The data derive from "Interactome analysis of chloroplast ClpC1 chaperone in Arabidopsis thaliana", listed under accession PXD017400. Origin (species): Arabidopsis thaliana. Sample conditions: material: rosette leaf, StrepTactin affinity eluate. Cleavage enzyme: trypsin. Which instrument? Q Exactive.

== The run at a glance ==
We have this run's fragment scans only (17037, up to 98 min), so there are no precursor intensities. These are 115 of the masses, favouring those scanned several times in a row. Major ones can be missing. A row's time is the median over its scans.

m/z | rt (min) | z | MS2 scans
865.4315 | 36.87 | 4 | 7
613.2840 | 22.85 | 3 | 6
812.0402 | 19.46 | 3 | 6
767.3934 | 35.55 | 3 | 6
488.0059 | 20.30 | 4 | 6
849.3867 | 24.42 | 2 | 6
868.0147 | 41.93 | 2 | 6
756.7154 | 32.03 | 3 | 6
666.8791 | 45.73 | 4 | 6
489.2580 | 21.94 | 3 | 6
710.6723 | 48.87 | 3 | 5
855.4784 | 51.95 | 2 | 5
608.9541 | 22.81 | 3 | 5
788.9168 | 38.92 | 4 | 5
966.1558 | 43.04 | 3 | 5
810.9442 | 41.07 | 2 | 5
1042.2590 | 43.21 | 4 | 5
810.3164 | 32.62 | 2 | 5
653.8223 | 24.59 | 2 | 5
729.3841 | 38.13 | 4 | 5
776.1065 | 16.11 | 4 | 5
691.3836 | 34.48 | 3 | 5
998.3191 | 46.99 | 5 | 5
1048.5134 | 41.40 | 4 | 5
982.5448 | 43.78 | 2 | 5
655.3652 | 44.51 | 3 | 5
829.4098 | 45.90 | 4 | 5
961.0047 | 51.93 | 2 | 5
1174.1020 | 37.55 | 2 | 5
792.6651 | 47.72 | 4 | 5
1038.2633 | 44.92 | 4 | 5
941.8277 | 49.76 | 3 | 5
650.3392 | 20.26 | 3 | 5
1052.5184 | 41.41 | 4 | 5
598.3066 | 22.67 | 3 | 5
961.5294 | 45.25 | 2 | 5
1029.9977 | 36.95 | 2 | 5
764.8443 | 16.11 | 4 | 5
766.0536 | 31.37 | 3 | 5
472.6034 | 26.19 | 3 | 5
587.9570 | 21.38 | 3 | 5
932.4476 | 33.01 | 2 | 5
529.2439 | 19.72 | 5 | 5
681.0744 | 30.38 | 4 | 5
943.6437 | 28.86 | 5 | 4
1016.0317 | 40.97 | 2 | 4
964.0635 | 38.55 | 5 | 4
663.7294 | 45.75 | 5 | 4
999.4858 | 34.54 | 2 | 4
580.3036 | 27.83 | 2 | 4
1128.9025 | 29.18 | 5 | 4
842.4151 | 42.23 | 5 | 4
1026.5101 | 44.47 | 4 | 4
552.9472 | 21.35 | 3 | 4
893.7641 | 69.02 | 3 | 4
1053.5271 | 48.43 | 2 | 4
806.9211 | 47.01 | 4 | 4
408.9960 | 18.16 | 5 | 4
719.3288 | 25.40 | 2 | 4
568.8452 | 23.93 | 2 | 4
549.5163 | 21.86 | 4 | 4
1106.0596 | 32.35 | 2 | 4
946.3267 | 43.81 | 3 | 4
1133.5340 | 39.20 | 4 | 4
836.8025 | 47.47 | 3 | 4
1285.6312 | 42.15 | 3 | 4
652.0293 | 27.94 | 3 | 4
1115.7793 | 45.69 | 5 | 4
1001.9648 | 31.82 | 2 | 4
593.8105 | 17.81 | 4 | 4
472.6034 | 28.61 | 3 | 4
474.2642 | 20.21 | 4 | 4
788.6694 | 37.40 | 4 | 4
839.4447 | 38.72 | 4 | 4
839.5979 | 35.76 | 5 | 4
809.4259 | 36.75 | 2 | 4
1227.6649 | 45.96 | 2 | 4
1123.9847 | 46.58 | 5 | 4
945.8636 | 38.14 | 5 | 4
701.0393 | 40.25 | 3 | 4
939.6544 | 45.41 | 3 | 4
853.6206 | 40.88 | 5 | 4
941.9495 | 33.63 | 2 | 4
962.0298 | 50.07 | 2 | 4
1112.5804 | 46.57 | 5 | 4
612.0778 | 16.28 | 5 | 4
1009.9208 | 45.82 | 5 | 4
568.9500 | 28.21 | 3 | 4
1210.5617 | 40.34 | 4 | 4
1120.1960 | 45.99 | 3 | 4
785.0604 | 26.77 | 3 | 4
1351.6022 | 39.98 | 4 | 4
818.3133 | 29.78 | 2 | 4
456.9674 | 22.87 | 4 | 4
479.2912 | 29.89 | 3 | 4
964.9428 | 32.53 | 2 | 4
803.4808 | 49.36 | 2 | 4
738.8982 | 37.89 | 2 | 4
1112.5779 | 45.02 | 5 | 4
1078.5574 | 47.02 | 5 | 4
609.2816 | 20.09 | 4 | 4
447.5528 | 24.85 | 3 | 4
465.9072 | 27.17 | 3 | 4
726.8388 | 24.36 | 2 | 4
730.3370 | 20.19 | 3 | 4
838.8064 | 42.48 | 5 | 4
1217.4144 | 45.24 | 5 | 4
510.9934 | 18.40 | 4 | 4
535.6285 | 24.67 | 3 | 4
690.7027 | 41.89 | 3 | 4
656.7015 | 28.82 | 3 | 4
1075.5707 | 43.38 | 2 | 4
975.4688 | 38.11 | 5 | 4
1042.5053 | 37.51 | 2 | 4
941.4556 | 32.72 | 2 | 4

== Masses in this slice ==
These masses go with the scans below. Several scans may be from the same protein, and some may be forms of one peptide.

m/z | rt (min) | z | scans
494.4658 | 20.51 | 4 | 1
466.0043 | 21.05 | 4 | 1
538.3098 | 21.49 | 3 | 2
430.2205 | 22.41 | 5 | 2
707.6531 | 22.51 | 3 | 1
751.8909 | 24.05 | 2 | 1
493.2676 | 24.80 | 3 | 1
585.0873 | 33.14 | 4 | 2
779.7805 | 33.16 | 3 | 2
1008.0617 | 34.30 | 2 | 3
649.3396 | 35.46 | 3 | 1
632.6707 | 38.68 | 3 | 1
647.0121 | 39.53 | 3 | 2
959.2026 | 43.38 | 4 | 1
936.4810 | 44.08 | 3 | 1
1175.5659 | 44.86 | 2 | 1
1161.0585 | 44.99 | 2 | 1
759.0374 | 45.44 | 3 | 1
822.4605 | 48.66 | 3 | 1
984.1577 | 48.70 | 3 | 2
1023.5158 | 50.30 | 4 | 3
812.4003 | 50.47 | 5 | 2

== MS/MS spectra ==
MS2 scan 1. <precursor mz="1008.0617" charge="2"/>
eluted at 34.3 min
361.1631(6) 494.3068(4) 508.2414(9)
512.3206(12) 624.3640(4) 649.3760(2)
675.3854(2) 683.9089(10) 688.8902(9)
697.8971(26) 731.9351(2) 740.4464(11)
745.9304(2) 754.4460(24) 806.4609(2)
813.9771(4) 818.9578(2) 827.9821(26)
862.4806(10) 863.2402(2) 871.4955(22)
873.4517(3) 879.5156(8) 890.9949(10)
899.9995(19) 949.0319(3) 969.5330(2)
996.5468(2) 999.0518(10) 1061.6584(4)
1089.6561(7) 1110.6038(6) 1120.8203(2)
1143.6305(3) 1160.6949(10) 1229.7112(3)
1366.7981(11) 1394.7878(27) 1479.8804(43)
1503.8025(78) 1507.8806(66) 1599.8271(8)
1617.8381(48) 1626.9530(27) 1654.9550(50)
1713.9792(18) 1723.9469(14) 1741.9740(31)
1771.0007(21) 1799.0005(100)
Best hit: VGLKNPNRPIASFIFSGPT [near certain]
Fragment ions: y5 (508.2414), y14 (1503.8025), y15 (1617.8381), b5 (512.3206), b8 (879.5156), b10 (1089.6561), b11 (1160.6949), b12++ (624.3640), b13 (1394.7878), b13++ (697.8971), b14 (1507.8806), b14++ (754.4460), b15 (1654.9550), b15++ (827.9821), b16 (1741.9740), b16++ (871.4955), b17 (1799.0005), b17++ (899.9995), y15-H2O (1599.8271), b5-H2O (494.3068), b8-NH3 (862.4806), b12-H2O (1229.7112), b13-H2O++ (688.8902), b14-NH3++ (745.9304), b15-H2O++ (818.9578), b16-H2O (1723.9469), b17-H2O++ (890.9949), a10 (1061.6584), a13 (1366.7981), a14 (1479.8804), a15 (1626.9530), a16 (1713.9792), a17 (1771.0007), p-H2O++ (999.0518), int. PNRPIA (649.3760)

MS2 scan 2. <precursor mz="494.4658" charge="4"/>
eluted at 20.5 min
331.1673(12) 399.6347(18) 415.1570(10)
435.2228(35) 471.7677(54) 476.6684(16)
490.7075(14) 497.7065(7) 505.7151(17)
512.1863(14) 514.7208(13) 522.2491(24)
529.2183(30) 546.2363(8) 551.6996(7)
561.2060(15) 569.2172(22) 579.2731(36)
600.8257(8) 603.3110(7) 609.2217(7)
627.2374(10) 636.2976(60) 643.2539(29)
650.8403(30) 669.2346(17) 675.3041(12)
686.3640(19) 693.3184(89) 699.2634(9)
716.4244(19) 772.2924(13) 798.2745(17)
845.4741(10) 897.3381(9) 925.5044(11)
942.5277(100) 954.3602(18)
Best hit: MVGENNEVTANVGGGSSSNK with an aluminium ion in place of three protons (+23.958 Da); the site is not settled [toss-up]
Fragment ions: y4 (435.2228), y5 (522.2491), y6 (579.2731), y7 (636.2976), y8 (693.3184), b6 (669.2346), b7 (798.2745), b8 (897.3381), y3-NH3 (331.1673), y8-H2O (675.3041)

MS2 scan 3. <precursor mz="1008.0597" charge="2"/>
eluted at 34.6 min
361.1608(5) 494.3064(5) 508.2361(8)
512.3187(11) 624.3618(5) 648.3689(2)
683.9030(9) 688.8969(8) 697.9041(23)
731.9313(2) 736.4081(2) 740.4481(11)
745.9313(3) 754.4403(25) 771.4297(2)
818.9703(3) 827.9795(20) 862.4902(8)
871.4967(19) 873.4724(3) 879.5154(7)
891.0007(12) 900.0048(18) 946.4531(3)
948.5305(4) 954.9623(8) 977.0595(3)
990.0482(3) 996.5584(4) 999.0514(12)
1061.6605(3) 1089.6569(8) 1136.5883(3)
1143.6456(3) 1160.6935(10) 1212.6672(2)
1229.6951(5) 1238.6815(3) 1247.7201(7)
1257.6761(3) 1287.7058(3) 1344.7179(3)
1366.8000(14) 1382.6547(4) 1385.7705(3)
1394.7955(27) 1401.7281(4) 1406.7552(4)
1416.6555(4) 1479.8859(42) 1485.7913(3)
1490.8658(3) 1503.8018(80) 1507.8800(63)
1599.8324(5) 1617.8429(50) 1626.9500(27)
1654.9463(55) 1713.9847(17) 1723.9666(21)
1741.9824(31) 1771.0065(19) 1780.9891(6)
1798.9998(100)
The same precursor as scan 1 and at about the same time. The peaks in common include scan 1's b15++, b16, b16++, b17, b17++, y5, y14 and y15.
Best hit: VGLKNPNRPIASFIFSGPT [near certain]
Fragment ions: y5 (508.2361), y13 (1406.7552), y14 (1503.8018), y15 (1617.8429), y16++ (873.4724), b5 (512.3187), b8 (879.5154), b10 (1089.6569), b11 (1160.6935), b12 (1247.7201), b12++ (624.3618), b13 (1394.7955), b13++ (697.9041), b14 (1507.8800), b14++ (754.4403), b15 (1654.9463), b15++ (827.9795), b16 (1741.9824), b16++ (871.4967), b17 (1798.9998), b17++ (900.0048), b18++ (948.5305), y14-H2O (1485.7913), y15-H2O (1599.8324), b5-H2O (494.3064), b8-NH3 (862.4902), b13-H2O++ (688.8969), b14-NH3 (1490.8658), b14-NH3++ (745.9313), b15-H2O++ (818.9703), b16-H2O (1723.9666), b17-H2O (1780.9891), b17-H2O++ (891.0007), a10 (1061.6605), a13 (1366.8000), a14 (1479.8859), a15 (1626.9500), a16 (1713.9847), a17 (1771.0065), p-H2O++ (999.0514)

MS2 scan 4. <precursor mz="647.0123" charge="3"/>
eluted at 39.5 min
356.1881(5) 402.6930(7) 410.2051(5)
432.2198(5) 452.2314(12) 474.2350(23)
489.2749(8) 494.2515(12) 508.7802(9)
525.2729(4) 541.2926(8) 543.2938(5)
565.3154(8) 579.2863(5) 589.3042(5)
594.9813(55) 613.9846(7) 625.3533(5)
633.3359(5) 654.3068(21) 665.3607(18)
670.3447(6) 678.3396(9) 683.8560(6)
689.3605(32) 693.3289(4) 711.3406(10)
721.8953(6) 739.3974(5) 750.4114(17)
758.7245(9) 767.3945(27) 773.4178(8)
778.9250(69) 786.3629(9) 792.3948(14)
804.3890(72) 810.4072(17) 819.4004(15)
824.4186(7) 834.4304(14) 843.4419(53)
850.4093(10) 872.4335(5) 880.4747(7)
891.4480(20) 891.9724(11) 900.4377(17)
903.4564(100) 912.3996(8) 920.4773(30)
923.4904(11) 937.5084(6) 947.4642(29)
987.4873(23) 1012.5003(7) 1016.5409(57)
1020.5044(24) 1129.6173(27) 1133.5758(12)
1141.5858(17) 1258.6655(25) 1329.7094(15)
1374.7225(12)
Best hit: VGPEGGLAELIVDEAEGRK [near certain]
Fragment ions: y4 (489.2749), y6 (689.3605), y7 (804.3890), y7++ (402.6930), y8 (903.4564), y8++ (452.2314), y9 (1016.5409), y9++ (508.7802), y10 (1129.6173), y10++ (565.3154), y11 (1258.6655), y12 (1329.7094), y12++ (665.3607), y13++ (721.8953), y14++ (750.4114), y15++ (778.9250), y16++ (843.4419), y17++ (891.9724), y17+++ (594.9813), y18++ (920.4773), y18+++ (613.9846), b9 (810.4072), b10 (923.4904), y5-NH3 (543.2938), y16-H2O++ (834.4304), b9-H2O (792.3948)

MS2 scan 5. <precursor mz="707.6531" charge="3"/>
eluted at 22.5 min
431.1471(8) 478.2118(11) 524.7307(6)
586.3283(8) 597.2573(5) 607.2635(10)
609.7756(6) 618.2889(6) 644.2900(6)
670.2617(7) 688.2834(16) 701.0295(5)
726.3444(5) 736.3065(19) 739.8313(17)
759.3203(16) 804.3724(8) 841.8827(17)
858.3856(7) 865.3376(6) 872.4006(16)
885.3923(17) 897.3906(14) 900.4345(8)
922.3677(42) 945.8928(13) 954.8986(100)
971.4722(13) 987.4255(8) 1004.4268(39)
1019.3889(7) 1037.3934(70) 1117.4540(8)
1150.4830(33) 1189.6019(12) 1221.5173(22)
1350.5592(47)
Best hit: IVDDAEKEAIDGEEEDESK [near certain]
Fragment ions: y4 (478.2118), y5 (607.2635), y6 (736.3065), y7 (865.3376), y8 (922.3677), y9 (1037.3934), y10 (1150.4830), y11 (1221.5173), y12 (1350.5592), y13++ (739.8313), y16++ (897.3906), y17++ (954.8986), y18++ (1004.4268), b8 (900.4345), b9 (971.4722), y9-H2O (1019.3889), y17-H2O++ (945.8928)

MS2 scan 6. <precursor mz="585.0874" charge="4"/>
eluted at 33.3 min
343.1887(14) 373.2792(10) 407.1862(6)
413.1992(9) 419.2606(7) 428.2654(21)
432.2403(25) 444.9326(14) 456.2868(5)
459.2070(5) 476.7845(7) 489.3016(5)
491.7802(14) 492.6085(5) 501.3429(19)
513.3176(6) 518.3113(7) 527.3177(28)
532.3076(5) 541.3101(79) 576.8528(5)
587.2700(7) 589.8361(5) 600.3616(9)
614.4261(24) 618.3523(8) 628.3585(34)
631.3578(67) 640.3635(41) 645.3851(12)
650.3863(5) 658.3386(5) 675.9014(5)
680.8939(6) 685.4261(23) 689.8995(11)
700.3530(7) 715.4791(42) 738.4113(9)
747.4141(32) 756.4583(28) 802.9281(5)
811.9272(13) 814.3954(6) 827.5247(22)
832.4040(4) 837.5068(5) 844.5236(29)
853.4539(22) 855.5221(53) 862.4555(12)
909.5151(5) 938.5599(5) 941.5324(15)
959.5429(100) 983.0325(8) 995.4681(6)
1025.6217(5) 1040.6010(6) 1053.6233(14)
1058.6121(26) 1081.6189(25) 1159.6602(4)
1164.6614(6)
Best hit: RFQPVKVPEPTVDETIQILK [near certain]
Fragment ions: y3 (373.2792), y4 (501.3429), y5 (614.4261), y6 (715.4791), y7 (844.5236), y8 (959.5429), y9 (1058.6121), y10 (1159.6602), b3 (432.2403), b5 (628.3585), b6 (756.4583), b7 (855.5221), b7++ (428.2654), b8++ (476.7845), b9 (1081.6189), b9++ (541.3101), b10++ (589.8361), b11++ (640.3635), b12++ (689.8995), b13++ (747.4141), b14++ (811.9272), b15++ (862.4555), b17++ (983.0325), y8-H2O (941.5324), y9-H2O (1040.6010), b7-H2O (837.5068), b7-H2O++ (419.2606), b9-H2O++ (532.3076), b11-H2O++ (631.3578), b12-H2O++ (680.8939), b13-H2O++ (738.4113), b14-H2O++ (802.9281), b15-H2O++ (853.4539), a5 (600.3616), a7 (827.5247), a9 (1053.6233), int. TIQI (456.2868), int. DETI (459.2070), int. PVKVPE (650.3863)

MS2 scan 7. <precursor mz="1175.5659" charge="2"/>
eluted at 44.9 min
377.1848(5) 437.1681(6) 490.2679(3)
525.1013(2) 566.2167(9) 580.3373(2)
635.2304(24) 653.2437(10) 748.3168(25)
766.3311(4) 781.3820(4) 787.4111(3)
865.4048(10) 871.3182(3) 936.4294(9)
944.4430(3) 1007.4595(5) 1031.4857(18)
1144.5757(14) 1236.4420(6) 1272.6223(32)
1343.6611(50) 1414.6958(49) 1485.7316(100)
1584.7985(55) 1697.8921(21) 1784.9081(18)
Best hit: [+57.0215]-YTDESLVAAAQLSYQYISDR [toss-up]; or YTD[+57.0215]ESLVAAAQLSYQYISDR [long shot]
Fragment ions for the first candidate: y3 (377.1848), y4 (490.2679), y6 (781.3820), y7 (944.4430), y8 (1031.4857), y9 (1144.5757), y10 (1272.6223), y11 (1343.6611), y12 (1414.6958), y13 (1485.7316), y14 (1584.7985), y15 (1697.8921), y16 (1784.9081), b3 (437.1681), b4 (566.2167), b5 (653.2437), b6 (766.3311), b7 (865.4048), b8 (936.4294), b9 (1007.4595), b5-H2O (635.2304), b6-H2O (748.3168)

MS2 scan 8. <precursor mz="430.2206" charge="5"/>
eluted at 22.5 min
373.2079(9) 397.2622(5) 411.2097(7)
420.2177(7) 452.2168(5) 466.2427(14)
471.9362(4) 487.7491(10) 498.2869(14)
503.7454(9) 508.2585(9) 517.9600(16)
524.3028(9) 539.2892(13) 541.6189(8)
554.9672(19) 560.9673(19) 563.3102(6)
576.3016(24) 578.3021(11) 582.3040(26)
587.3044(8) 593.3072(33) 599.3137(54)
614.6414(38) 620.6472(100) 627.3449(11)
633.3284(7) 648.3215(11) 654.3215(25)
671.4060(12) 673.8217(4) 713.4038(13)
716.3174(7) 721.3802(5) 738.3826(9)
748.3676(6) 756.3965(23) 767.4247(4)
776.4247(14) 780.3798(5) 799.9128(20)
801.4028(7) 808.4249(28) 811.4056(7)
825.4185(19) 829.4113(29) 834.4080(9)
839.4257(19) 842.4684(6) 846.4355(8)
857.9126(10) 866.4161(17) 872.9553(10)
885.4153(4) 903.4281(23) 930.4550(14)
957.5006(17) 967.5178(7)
Best hit: VSTDESDRLLKM[+15.9949]EETLHK [near certain]
Fragment ions: y3 (397.2622), y5 (627.3449), y6 (756.3965), y7 (903.4281), y7++ (452.2168), y11+++ (471.9362), y13++ (808.4249), y13+++ (539.2892), y14++ (872.9553), y14+++ (582.3040), y15++ (930.4550), y15+++ (620.6472), y16+++ (654.3215), y6-H2O (738.3826), y7-CH4SO (839.4257), y7-H2O (885.4153), y7-CH4SO++ (420.2177), y13-NH3++ (799.9128)

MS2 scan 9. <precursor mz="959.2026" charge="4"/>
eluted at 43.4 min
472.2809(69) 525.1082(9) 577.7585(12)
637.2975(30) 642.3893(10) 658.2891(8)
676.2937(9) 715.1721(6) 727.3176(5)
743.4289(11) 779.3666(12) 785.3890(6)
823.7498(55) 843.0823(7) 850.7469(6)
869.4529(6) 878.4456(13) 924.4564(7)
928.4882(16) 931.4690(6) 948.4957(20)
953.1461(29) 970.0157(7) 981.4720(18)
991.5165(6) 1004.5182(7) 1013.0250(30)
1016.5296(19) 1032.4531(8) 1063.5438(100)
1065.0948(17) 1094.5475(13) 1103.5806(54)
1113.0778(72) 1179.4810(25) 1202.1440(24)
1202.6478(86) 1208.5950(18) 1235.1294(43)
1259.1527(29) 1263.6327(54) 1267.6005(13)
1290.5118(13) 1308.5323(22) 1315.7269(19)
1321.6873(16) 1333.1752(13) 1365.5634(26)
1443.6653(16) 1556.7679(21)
Best hit: EMSKAESETGEEGPM[+15.9949]VTESDIQHIVSSWTGIPVEK [very likely]
Fragment ions: y4 (472.2809), y6 (642.3893), y7 (743.4289), y9 (1016.5296), y10 (1103.5806), y11 (1202.6478), y12 (1315.7269), y17++ (948.4957), y18++ (1013.0250), y19++ (1063.5438), y20++ (1113.0778), y22++ (1235.1294), y22+++ (823.7498), y23++ (1263.6327), y27+++ (981.4720), b6 (676.2937), b11 (1179.4810), b12 (1308.5323), b13 (1365.5634), y18-NH3++ (1004.5182), b6-H2O (658.2891), b12-H2O (1290.5118)

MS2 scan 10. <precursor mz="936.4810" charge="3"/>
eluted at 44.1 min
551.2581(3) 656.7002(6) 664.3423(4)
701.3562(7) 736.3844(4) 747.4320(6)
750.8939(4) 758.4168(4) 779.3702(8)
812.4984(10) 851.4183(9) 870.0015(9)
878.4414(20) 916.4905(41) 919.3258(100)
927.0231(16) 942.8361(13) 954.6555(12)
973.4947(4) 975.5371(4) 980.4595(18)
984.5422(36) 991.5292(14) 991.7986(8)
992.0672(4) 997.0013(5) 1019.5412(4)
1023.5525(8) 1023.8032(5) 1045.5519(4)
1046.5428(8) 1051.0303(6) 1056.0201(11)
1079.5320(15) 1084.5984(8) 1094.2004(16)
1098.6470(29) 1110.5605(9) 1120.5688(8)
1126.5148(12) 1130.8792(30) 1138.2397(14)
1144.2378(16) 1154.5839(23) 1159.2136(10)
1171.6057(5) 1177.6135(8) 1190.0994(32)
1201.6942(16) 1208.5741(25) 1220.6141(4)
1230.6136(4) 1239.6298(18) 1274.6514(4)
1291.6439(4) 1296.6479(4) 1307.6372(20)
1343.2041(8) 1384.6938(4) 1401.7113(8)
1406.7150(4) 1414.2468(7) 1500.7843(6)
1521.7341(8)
Best hit: ESIVASEVTEKLDVVEVEDFEELAK [near certain]
Fragment ions: y6 (736.3844), y7 (851.4183), y8 (980.4595), y9 (1079.5320), y10 (1208.5741), y11 (1307.6372), y12 (1406.7150), y13 (1521.7341), y17++ (997.0013), y18++ (1046.5428), y20++ (1154.5839), y21++ (1190.0994), y22++ (1239.6298), b13 (1401.7113), b13++ (701.3562), b14 (1500.7843), b14++ (750.8939), y22-H2O++ (1230.6136), b13-NH3 (1384.6938)

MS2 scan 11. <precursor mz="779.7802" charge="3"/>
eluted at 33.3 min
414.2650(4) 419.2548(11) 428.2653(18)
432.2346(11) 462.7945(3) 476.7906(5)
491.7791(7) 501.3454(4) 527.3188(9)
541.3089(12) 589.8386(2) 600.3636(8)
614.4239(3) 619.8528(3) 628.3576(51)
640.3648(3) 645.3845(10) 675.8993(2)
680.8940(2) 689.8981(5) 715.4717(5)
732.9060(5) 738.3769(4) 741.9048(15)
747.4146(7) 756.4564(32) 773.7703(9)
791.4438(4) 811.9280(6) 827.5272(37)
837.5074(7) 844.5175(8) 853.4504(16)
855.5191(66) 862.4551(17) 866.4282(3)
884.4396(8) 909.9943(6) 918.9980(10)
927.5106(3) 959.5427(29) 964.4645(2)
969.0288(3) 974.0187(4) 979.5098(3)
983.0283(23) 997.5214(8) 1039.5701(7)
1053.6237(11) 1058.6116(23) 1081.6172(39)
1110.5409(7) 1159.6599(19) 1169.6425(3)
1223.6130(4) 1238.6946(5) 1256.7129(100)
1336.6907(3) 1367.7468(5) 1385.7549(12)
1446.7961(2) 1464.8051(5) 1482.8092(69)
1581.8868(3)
Same neutral mass as scan 6, in a different charge state and at about the same time. Recurring here: scan 6's b17++, y4, y5, y6, y7, y8, y9 and y10.
Best hit: RFQPVKVPEPTVDETIQILK [near certain]
Fragment ions: y4 (501.3454), y5 (614.4239), y6 (715.4717), y7 (844.5175), y8 (959.5427), y9 (1058.6116), y10 (1159.6599), y11 (1256.7129), y12 (1385.7549), y13 (1482.8092), y13++ (741.9048), y14 (1581.8868), y14++ (791.4438), b3 (432.2346), b5 (628.3576), b6 (756.4564), b7 (855.5191), b7++ (428.2653), b8++ (476.7906), b9 (1081.6172), b9++ (541.3089), b10++ (589.8386), b11++ (640.3648), b12++ (689.8981), b13++ (747.4146), b14++ (811.9280), b15++ (862.4551), b16++ (918.9980), b17++ (983.0283), b18++ (1039.5701), y11-H2O (1238.6946), y11-H2O++ (619.8528), y12-H2O (1367.7468), y13-H2O (1464.8051), y13-H2O++ (732.9060), b7-H2O (837.5074), b7-H2O++ (419.2548), b12-H2O++ (680.8940), b15-H2O++ (853.4504), b16-H2O++ (909.9943), b17-H2O++ (974.0187), a5 (600.3636), a7 (827.5272), a9 (1053.6237), p-H2O+++ (773.7703)

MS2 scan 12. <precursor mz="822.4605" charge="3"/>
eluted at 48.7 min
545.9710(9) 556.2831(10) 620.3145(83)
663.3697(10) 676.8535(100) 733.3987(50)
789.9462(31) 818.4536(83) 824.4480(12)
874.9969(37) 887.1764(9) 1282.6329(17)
Best hit: RLGHNFVGTEQILLGLIGEGTGIA [very likely]
Fragment ions: b7 (824.4480), b10++ (556.2831), b11++ (620.3145), b12++ (676.8535), b13++ (733.3987), b14++ (789.9462), b15++ (818.4536), b16++ (874.9969)

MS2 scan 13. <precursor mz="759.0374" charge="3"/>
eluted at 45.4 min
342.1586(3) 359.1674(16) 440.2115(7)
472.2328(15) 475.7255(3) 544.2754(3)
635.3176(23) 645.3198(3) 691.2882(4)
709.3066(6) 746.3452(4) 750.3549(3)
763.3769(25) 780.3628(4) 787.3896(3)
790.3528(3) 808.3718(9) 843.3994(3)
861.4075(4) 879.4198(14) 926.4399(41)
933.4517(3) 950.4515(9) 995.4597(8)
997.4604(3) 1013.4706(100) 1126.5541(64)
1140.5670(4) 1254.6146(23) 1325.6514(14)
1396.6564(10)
Best hit: YTDESLVAAAQLSYQYISD[-18.0106]R [likely]; or YTDESLVAAAQLSYQYIS[-18.0106]DR [long shot]
Fragment ions for the first candidate: y3 (359.1674), y5 (635.3176), y6 (763.3769), y7 (926.4399), y8 (1013.4706), y9 (1126.5541), y10 (1254.6146), y11 (1325.6514), b6 (709.3066), b7 (808.3718), b8 (879.4198), b9 (950.4515), y6-NH3 (746.3452), y8-H2O (995.4597), b6-H2O (691.2882), b8-H2O (861.4075)

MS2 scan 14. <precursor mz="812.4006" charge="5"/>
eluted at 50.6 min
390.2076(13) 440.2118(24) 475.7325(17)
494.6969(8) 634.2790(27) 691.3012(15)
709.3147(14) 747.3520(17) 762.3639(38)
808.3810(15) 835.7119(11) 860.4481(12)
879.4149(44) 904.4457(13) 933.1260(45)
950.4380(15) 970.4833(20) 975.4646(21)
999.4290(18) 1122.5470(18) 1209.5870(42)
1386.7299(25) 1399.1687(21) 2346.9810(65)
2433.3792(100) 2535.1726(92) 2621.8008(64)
Best hit: YTDESLVAAAQLSYQYISDRFLPDKAIDLIDEAGSR plus an aluminium ion in place of three protons (+23.958 Da), site not determined [toss-up]
Fragment ions: y4 (390.2076), y6 (634.2790), y7 (747.3520), y8 (860.4481), y9 (975.4646), y14++ (762.3639), y17++ (970.4833), y21++ (1209.5870), b6 (709.3147), b7 (808.3810), b8 (879.4149), b9 (950.4380), b6-H2O (691.3012)

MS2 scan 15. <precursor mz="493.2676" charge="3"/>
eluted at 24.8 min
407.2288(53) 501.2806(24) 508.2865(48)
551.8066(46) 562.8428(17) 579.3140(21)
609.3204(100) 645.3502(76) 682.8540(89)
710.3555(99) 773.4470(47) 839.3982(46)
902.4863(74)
Best hit: LFDTVEKHYGIR [near certain]
Fragment ions: y4 (508.2865), y5 (645.3502), y6 (773.4470), y7 (902.4863), y8++ (501.2806), y9++ (551.8066), y10++ (609.3204), y11++ (682.8540)

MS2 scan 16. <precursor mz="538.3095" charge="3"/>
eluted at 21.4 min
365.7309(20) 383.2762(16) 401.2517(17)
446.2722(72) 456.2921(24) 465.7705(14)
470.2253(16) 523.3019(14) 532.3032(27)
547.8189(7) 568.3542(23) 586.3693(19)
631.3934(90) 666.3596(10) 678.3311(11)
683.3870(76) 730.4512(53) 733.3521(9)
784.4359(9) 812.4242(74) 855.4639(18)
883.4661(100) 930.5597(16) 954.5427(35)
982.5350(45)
Best hit: RIIGQDEAVK[+57.0215]AISR [very likely]
Fragment ions: y4 (446.2722), y5 (631.3934), y6 (730.4512), y6++ (365.7309), y7++ (401.2517), y8++ (465.7705), b3 (383.2762), b5 (568.3542), b6 (683.3870), b7 (812.4242), b8 (883.4661), b9 (982.5350), b6-NH3 (666.3596), a7 (784.4359), a8 (855.4639), a9 (954.5427), p-H2O+++ (532.3032)

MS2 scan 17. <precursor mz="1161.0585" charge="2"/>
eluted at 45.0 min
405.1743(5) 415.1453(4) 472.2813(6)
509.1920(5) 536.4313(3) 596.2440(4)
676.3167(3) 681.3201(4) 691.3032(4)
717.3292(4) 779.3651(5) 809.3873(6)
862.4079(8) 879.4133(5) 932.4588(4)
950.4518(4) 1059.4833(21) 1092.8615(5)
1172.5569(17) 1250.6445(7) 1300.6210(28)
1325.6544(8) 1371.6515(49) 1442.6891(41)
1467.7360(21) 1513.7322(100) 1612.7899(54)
Best hit: YTDESLVAAAQLSYQYIS[+27.9949]DR [very likely]
Fragment ions: y3 (405.1743), y5 (681.3201), y6 (809.3873), y8 (1059.4833), y9 (1172.5569), y10 (1300.6210), y11 (1371.6515), y12 (1442.6891), y13 (1513.7322), y14 (1612.7899), b4 (509.1920), b8 (879.4133), b9 (950.4518), b6-H2O (691.3032)

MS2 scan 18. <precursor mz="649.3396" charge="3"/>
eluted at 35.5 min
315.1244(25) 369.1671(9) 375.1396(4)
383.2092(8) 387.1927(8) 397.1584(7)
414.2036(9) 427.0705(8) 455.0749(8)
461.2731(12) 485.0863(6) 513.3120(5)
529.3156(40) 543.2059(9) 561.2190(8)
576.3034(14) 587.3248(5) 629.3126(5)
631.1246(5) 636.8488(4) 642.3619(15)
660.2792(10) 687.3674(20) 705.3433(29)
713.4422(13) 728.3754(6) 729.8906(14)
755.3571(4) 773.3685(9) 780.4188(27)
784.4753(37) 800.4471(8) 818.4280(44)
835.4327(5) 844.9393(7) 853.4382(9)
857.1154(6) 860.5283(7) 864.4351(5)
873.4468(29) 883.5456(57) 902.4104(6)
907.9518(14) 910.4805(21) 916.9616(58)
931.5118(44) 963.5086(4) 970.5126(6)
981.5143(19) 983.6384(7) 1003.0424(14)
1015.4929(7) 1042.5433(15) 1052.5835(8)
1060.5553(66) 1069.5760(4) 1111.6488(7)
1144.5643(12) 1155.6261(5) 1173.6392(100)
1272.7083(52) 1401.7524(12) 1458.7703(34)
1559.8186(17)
Best hit: ISGETGEVLELLEDKEGK [near certain]
Fragment ions: y4 (461.2731), y5 (576.3034), y6 (705.3433), y7 (818.4280), y8 (931.5118), y9 (1060.5553), y10 (1173.6392), y10++ (587.3248), y11 (1272.7083), y12 (1401.7524), y13 (1458.7703), y13++ (729.8906), y14 (1559.8186), y14++ (780.4188), y15++ (844.9393), y16++ (873.4468), y17++ (916.9616), b4 (387.1927), b8 (773.3685), b10 (1015.4929), y9-H2O (1042.5433), y10-H2O (1155.6261), y16-H2O++ (864.4351), y17-H2O++ (907.9518), b8-H2O (755.3571)

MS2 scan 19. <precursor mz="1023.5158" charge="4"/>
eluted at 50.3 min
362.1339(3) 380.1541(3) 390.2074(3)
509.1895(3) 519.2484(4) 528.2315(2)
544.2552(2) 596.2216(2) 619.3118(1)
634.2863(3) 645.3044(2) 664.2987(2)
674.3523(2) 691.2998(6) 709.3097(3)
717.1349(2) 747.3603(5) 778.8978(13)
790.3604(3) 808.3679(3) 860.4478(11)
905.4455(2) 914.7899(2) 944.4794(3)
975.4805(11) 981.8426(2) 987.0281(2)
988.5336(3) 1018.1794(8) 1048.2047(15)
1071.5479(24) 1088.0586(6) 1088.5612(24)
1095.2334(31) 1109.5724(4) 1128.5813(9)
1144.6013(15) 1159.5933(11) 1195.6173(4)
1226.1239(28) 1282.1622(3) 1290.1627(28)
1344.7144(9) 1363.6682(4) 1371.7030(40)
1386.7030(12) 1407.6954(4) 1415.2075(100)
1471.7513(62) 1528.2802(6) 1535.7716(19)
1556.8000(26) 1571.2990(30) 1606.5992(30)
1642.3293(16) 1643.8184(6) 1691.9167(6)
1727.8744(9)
Best hit: YTDESLVAAAQLSYQYISDRFLPDK[+57.0215]AIDLIDEAGSR [very likely]
Fragment ions: y4 (390.2074), y5 (519.2484), y6 (634.2863), y7 (747.3603), y8 (860.4478), y9 (975.4805), y10 (1088.5612), y11 (1159.5933), y12 (1344.7144), y14 (1556.8000), y14++ (778.8978), y17++ (987.0281), y19++ (1088.0586), y20++ (1144.6013), y21++ (1226.1239), y22++ (1290.1627), y23++ (1371.7030), y23+++ (914.7899), y24++ (1415.2075), y25++ (1471.7513), y26++ (1535.7716), y27++ (1571.2990), y28+++ (1071.5479), y29++ (1642.3293), y29+++ (1095.2334), b4 (509.1895), b5 (596.2216), b6 (709.3097), b7 (808.3679), b3-H2O (362.1339), b6-H2O (691.2998), b7-H2O (790.3604)

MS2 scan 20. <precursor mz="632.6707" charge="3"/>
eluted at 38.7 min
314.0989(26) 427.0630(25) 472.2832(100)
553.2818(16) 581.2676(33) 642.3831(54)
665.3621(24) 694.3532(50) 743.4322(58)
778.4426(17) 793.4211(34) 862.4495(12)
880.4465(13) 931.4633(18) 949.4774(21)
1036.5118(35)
Compared with scan 9, the neutral mass is about 1937.79 Da lighter. Recurring here: scan 9's y4, y6 and y7.
Best hit: SDIQHIVSSWTGIPVEK [very likely]
Fragment ions: y4 (472.2832), y6 (642.3831), y7 (743.4322), b5 (581.2676), b6 (694.3532), b7 (793.4211), b8 (880.4465), b8-H2O (862.4495), b9-H2O (949.4774)

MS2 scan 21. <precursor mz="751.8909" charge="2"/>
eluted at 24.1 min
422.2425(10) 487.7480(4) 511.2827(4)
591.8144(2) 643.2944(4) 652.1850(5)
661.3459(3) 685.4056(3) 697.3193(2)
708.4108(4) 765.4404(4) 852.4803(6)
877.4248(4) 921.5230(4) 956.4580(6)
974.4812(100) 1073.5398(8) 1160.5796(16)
Best hit: LSAASVPSESLENAK [very likely]
Fragment ions: y6 (661.3459), y8 (877.4248), y9 (974.4812), y9++ (487.7480), y10 (1073.5398), y11 (1160.5796), y9-H2O (956.4580), b6-H2O (511.2827), int. PSESLE (643.2944)

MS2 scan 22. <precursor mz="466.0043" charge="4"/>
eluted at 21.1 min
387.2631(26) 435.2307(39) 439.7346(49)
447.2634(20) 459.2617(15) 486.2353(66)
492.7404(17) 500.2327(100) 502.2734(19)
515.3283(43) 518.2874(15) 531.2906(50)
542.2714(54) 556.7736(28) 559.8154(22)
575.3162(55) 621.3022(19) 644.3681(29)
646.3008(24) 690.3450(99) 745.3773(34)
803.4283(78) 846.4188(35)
Best hit: VTVSKDDTVILDGAGDKK [very likely]
Fragment ions: y4 (447.2634), y5 (518.2874), y6 (575.3162), y7 (690.3450), y8 (803.4283), b5 (515.3283), b7 (745.3773), b8 (846.4188)

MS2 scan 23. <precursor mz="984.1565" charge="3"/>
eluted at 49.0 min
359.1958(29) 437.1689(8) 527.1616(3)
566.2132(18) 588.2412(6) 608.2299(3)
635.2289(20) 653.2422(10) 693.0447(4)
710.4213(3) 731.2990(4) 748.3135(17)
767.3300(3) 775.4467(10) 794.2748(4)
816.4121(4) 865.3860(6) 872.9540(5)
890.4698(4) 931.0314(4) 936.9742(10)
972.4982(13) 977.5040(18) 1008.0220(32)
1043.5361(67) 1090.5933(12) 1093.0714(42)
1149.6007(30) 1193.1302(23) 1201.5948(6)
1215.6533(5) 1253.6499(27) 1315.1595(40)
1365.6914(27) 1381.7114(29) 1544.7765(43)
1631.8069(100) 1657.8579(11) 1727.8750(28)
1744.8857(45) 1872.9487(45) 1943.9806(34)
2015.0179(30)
Best hit: [+57.0215]-YTDESLVAAAQLSYQYISDRFLPDK [likely]
Fragment ions: y3 (359.1958), y6 (775.4467), y7 (890.4698), y8 (977.5040), y9 (1090.5933), y10 (1253.6499), y11 (1381.7114), y12 (1544.7765), y13 (1631.8069), y13++ (816.4121), y14 (1744.8857), y14++ (872.9540), y15 (1872.9487), y15++ (936.9742), y16 (1943.9806), y16++ (972.4982), y17 (2015.0179), y17++ (1008.0220), y18++ (1043.5361), y19++ (1093.0714), y20++ (1149.6007), y21++ (1193.1302), y23++ (1315.1595), y24++ (1365.6914), b3 (437.1689), b4 (566.2132), b5 (653.2422), b7 (865.3860), y14-NH3 (1727.8750), b5-H2O (635.2289), b6-H2O (748.3135)

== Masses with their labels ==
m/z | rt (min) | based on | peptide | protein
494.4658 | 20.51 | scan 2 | MVGENNEVTANVGGGSSSNK + an aluminium ion in place of three protons (+23.958 Da) (site open) (only a guess) | CLPC1, if the peptide is right
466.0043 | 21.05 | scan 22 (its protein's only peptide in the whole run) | VTVSKDDTVILDGAGDKK | CPN60 (rests on one peptide)
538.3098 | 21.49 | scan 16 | RIIGQDEAVK[+57.0215]AISR | CLPC1
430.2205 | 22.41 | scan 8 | VSTDESDRLLKM[+15.9949]EETLHK | CLPC1
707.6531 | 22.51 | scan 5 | IVDDAEKEAIDGEEEDESK | UP6 (A0A178WKQ2)
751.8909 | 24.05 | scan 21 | LSAASVPSESLENAK | UP6 (A0A178WKQ2)
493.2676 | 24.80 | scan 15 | LFDTVEKHYGIR | APR3
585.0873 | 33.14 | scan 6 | RFQPVKVPEPTVDETIQILK | CLPC1
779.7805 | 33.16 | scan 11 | RFQPVKVPEPTVDETIQILK | CLPC1
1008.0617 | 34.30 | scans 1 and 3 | VGLKNPNRPIASFIFSGPT | CLPC1 (or a close relative)
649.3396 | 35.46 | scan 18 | ISGETGEVLELLEDKEGK | SSL9
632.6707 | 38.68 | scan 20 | SDIQHIVSSWTGIPVEK | CLPC1
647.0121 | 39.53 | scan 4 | VGPEGGLAELIVDEAEGRK | SSL9
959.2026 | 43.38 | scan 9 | EMSKAESETGEEGPM[+15.9949]VTESDIQHIVSSWTGIPVEK | CLPC1
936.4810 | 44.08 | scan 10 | ESIVASEVTEKLDVVEVEDFEELAK | APR3
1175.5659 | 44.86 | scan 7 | [+57.0215]-YTDESLVAAAQLSYQYISDR (uncertain) | CLPC1, if the peptide is right
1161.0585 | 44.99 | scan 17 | YTDESLVAAAQLSYQYIS[+27.9949]DR | CLPC1
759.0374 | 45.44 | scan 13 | YTDESLVAAAQLSYQYISD[-18.0106]R (site uncertain) | CLPC1
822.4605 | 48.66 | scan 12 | RLGHNFVGTEQILLGLIGEGTGIA | CLPC1 (or a close relative)
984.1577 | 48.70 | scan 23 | [+57.0215]-YTDESLVAAAQLSYQYISDRFLPDK (uncertain) | CLPC1, if the peptide is right
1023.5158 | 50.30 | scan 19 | YTDESLVAAAQLSYQYISDRFLPDK[+57.0215]AIDLIDEAGSR | CLPC1
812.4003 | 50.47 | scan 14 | YTDESLVAAAQLSYQYISDRFLPDKAIDLIDEAGSR + an aluminium ion in place of three protons (+23.958 Da) (site open) (only a guess) | CLPC1, if the peptide is right

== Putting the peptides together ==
- Scans 1, 3, 6, 8, 9, 11, 12, 13, 16, 17, 19 and 20: 9 peptides of Chaperone protein ClpC1, chloroplastic (CLPC1, Q9FI56). These scans cover residues 115-138, 427-446, 460-495, 556-622 and 629-647 of its 929 residues. 2 of the peptides could also come from a close relative. Scans 2, 7, 14 and 23 may belong here too.
- Scans 4 and 18: 2 peptides of Protein STRICTOSIDINE SYNTHASE-LIKE 9 (SSL9, Q9M1J6). These scans cover residues 134-152 and 321-338 of its 370 residues.
- Scans 5 and 21: 2 peptides of UP6 (AXX17_At1g17500, A0A178WKQ2). These scans cover residues 98-112 and 156-174 of its 202 residues.
- Scans 10 and 15: 2 peptides of 5'-adenylylsulfate reductase 3, chloroplastic (APR3, P92980). These scans cover residues 66-90 and 152-163 of its 458 residues.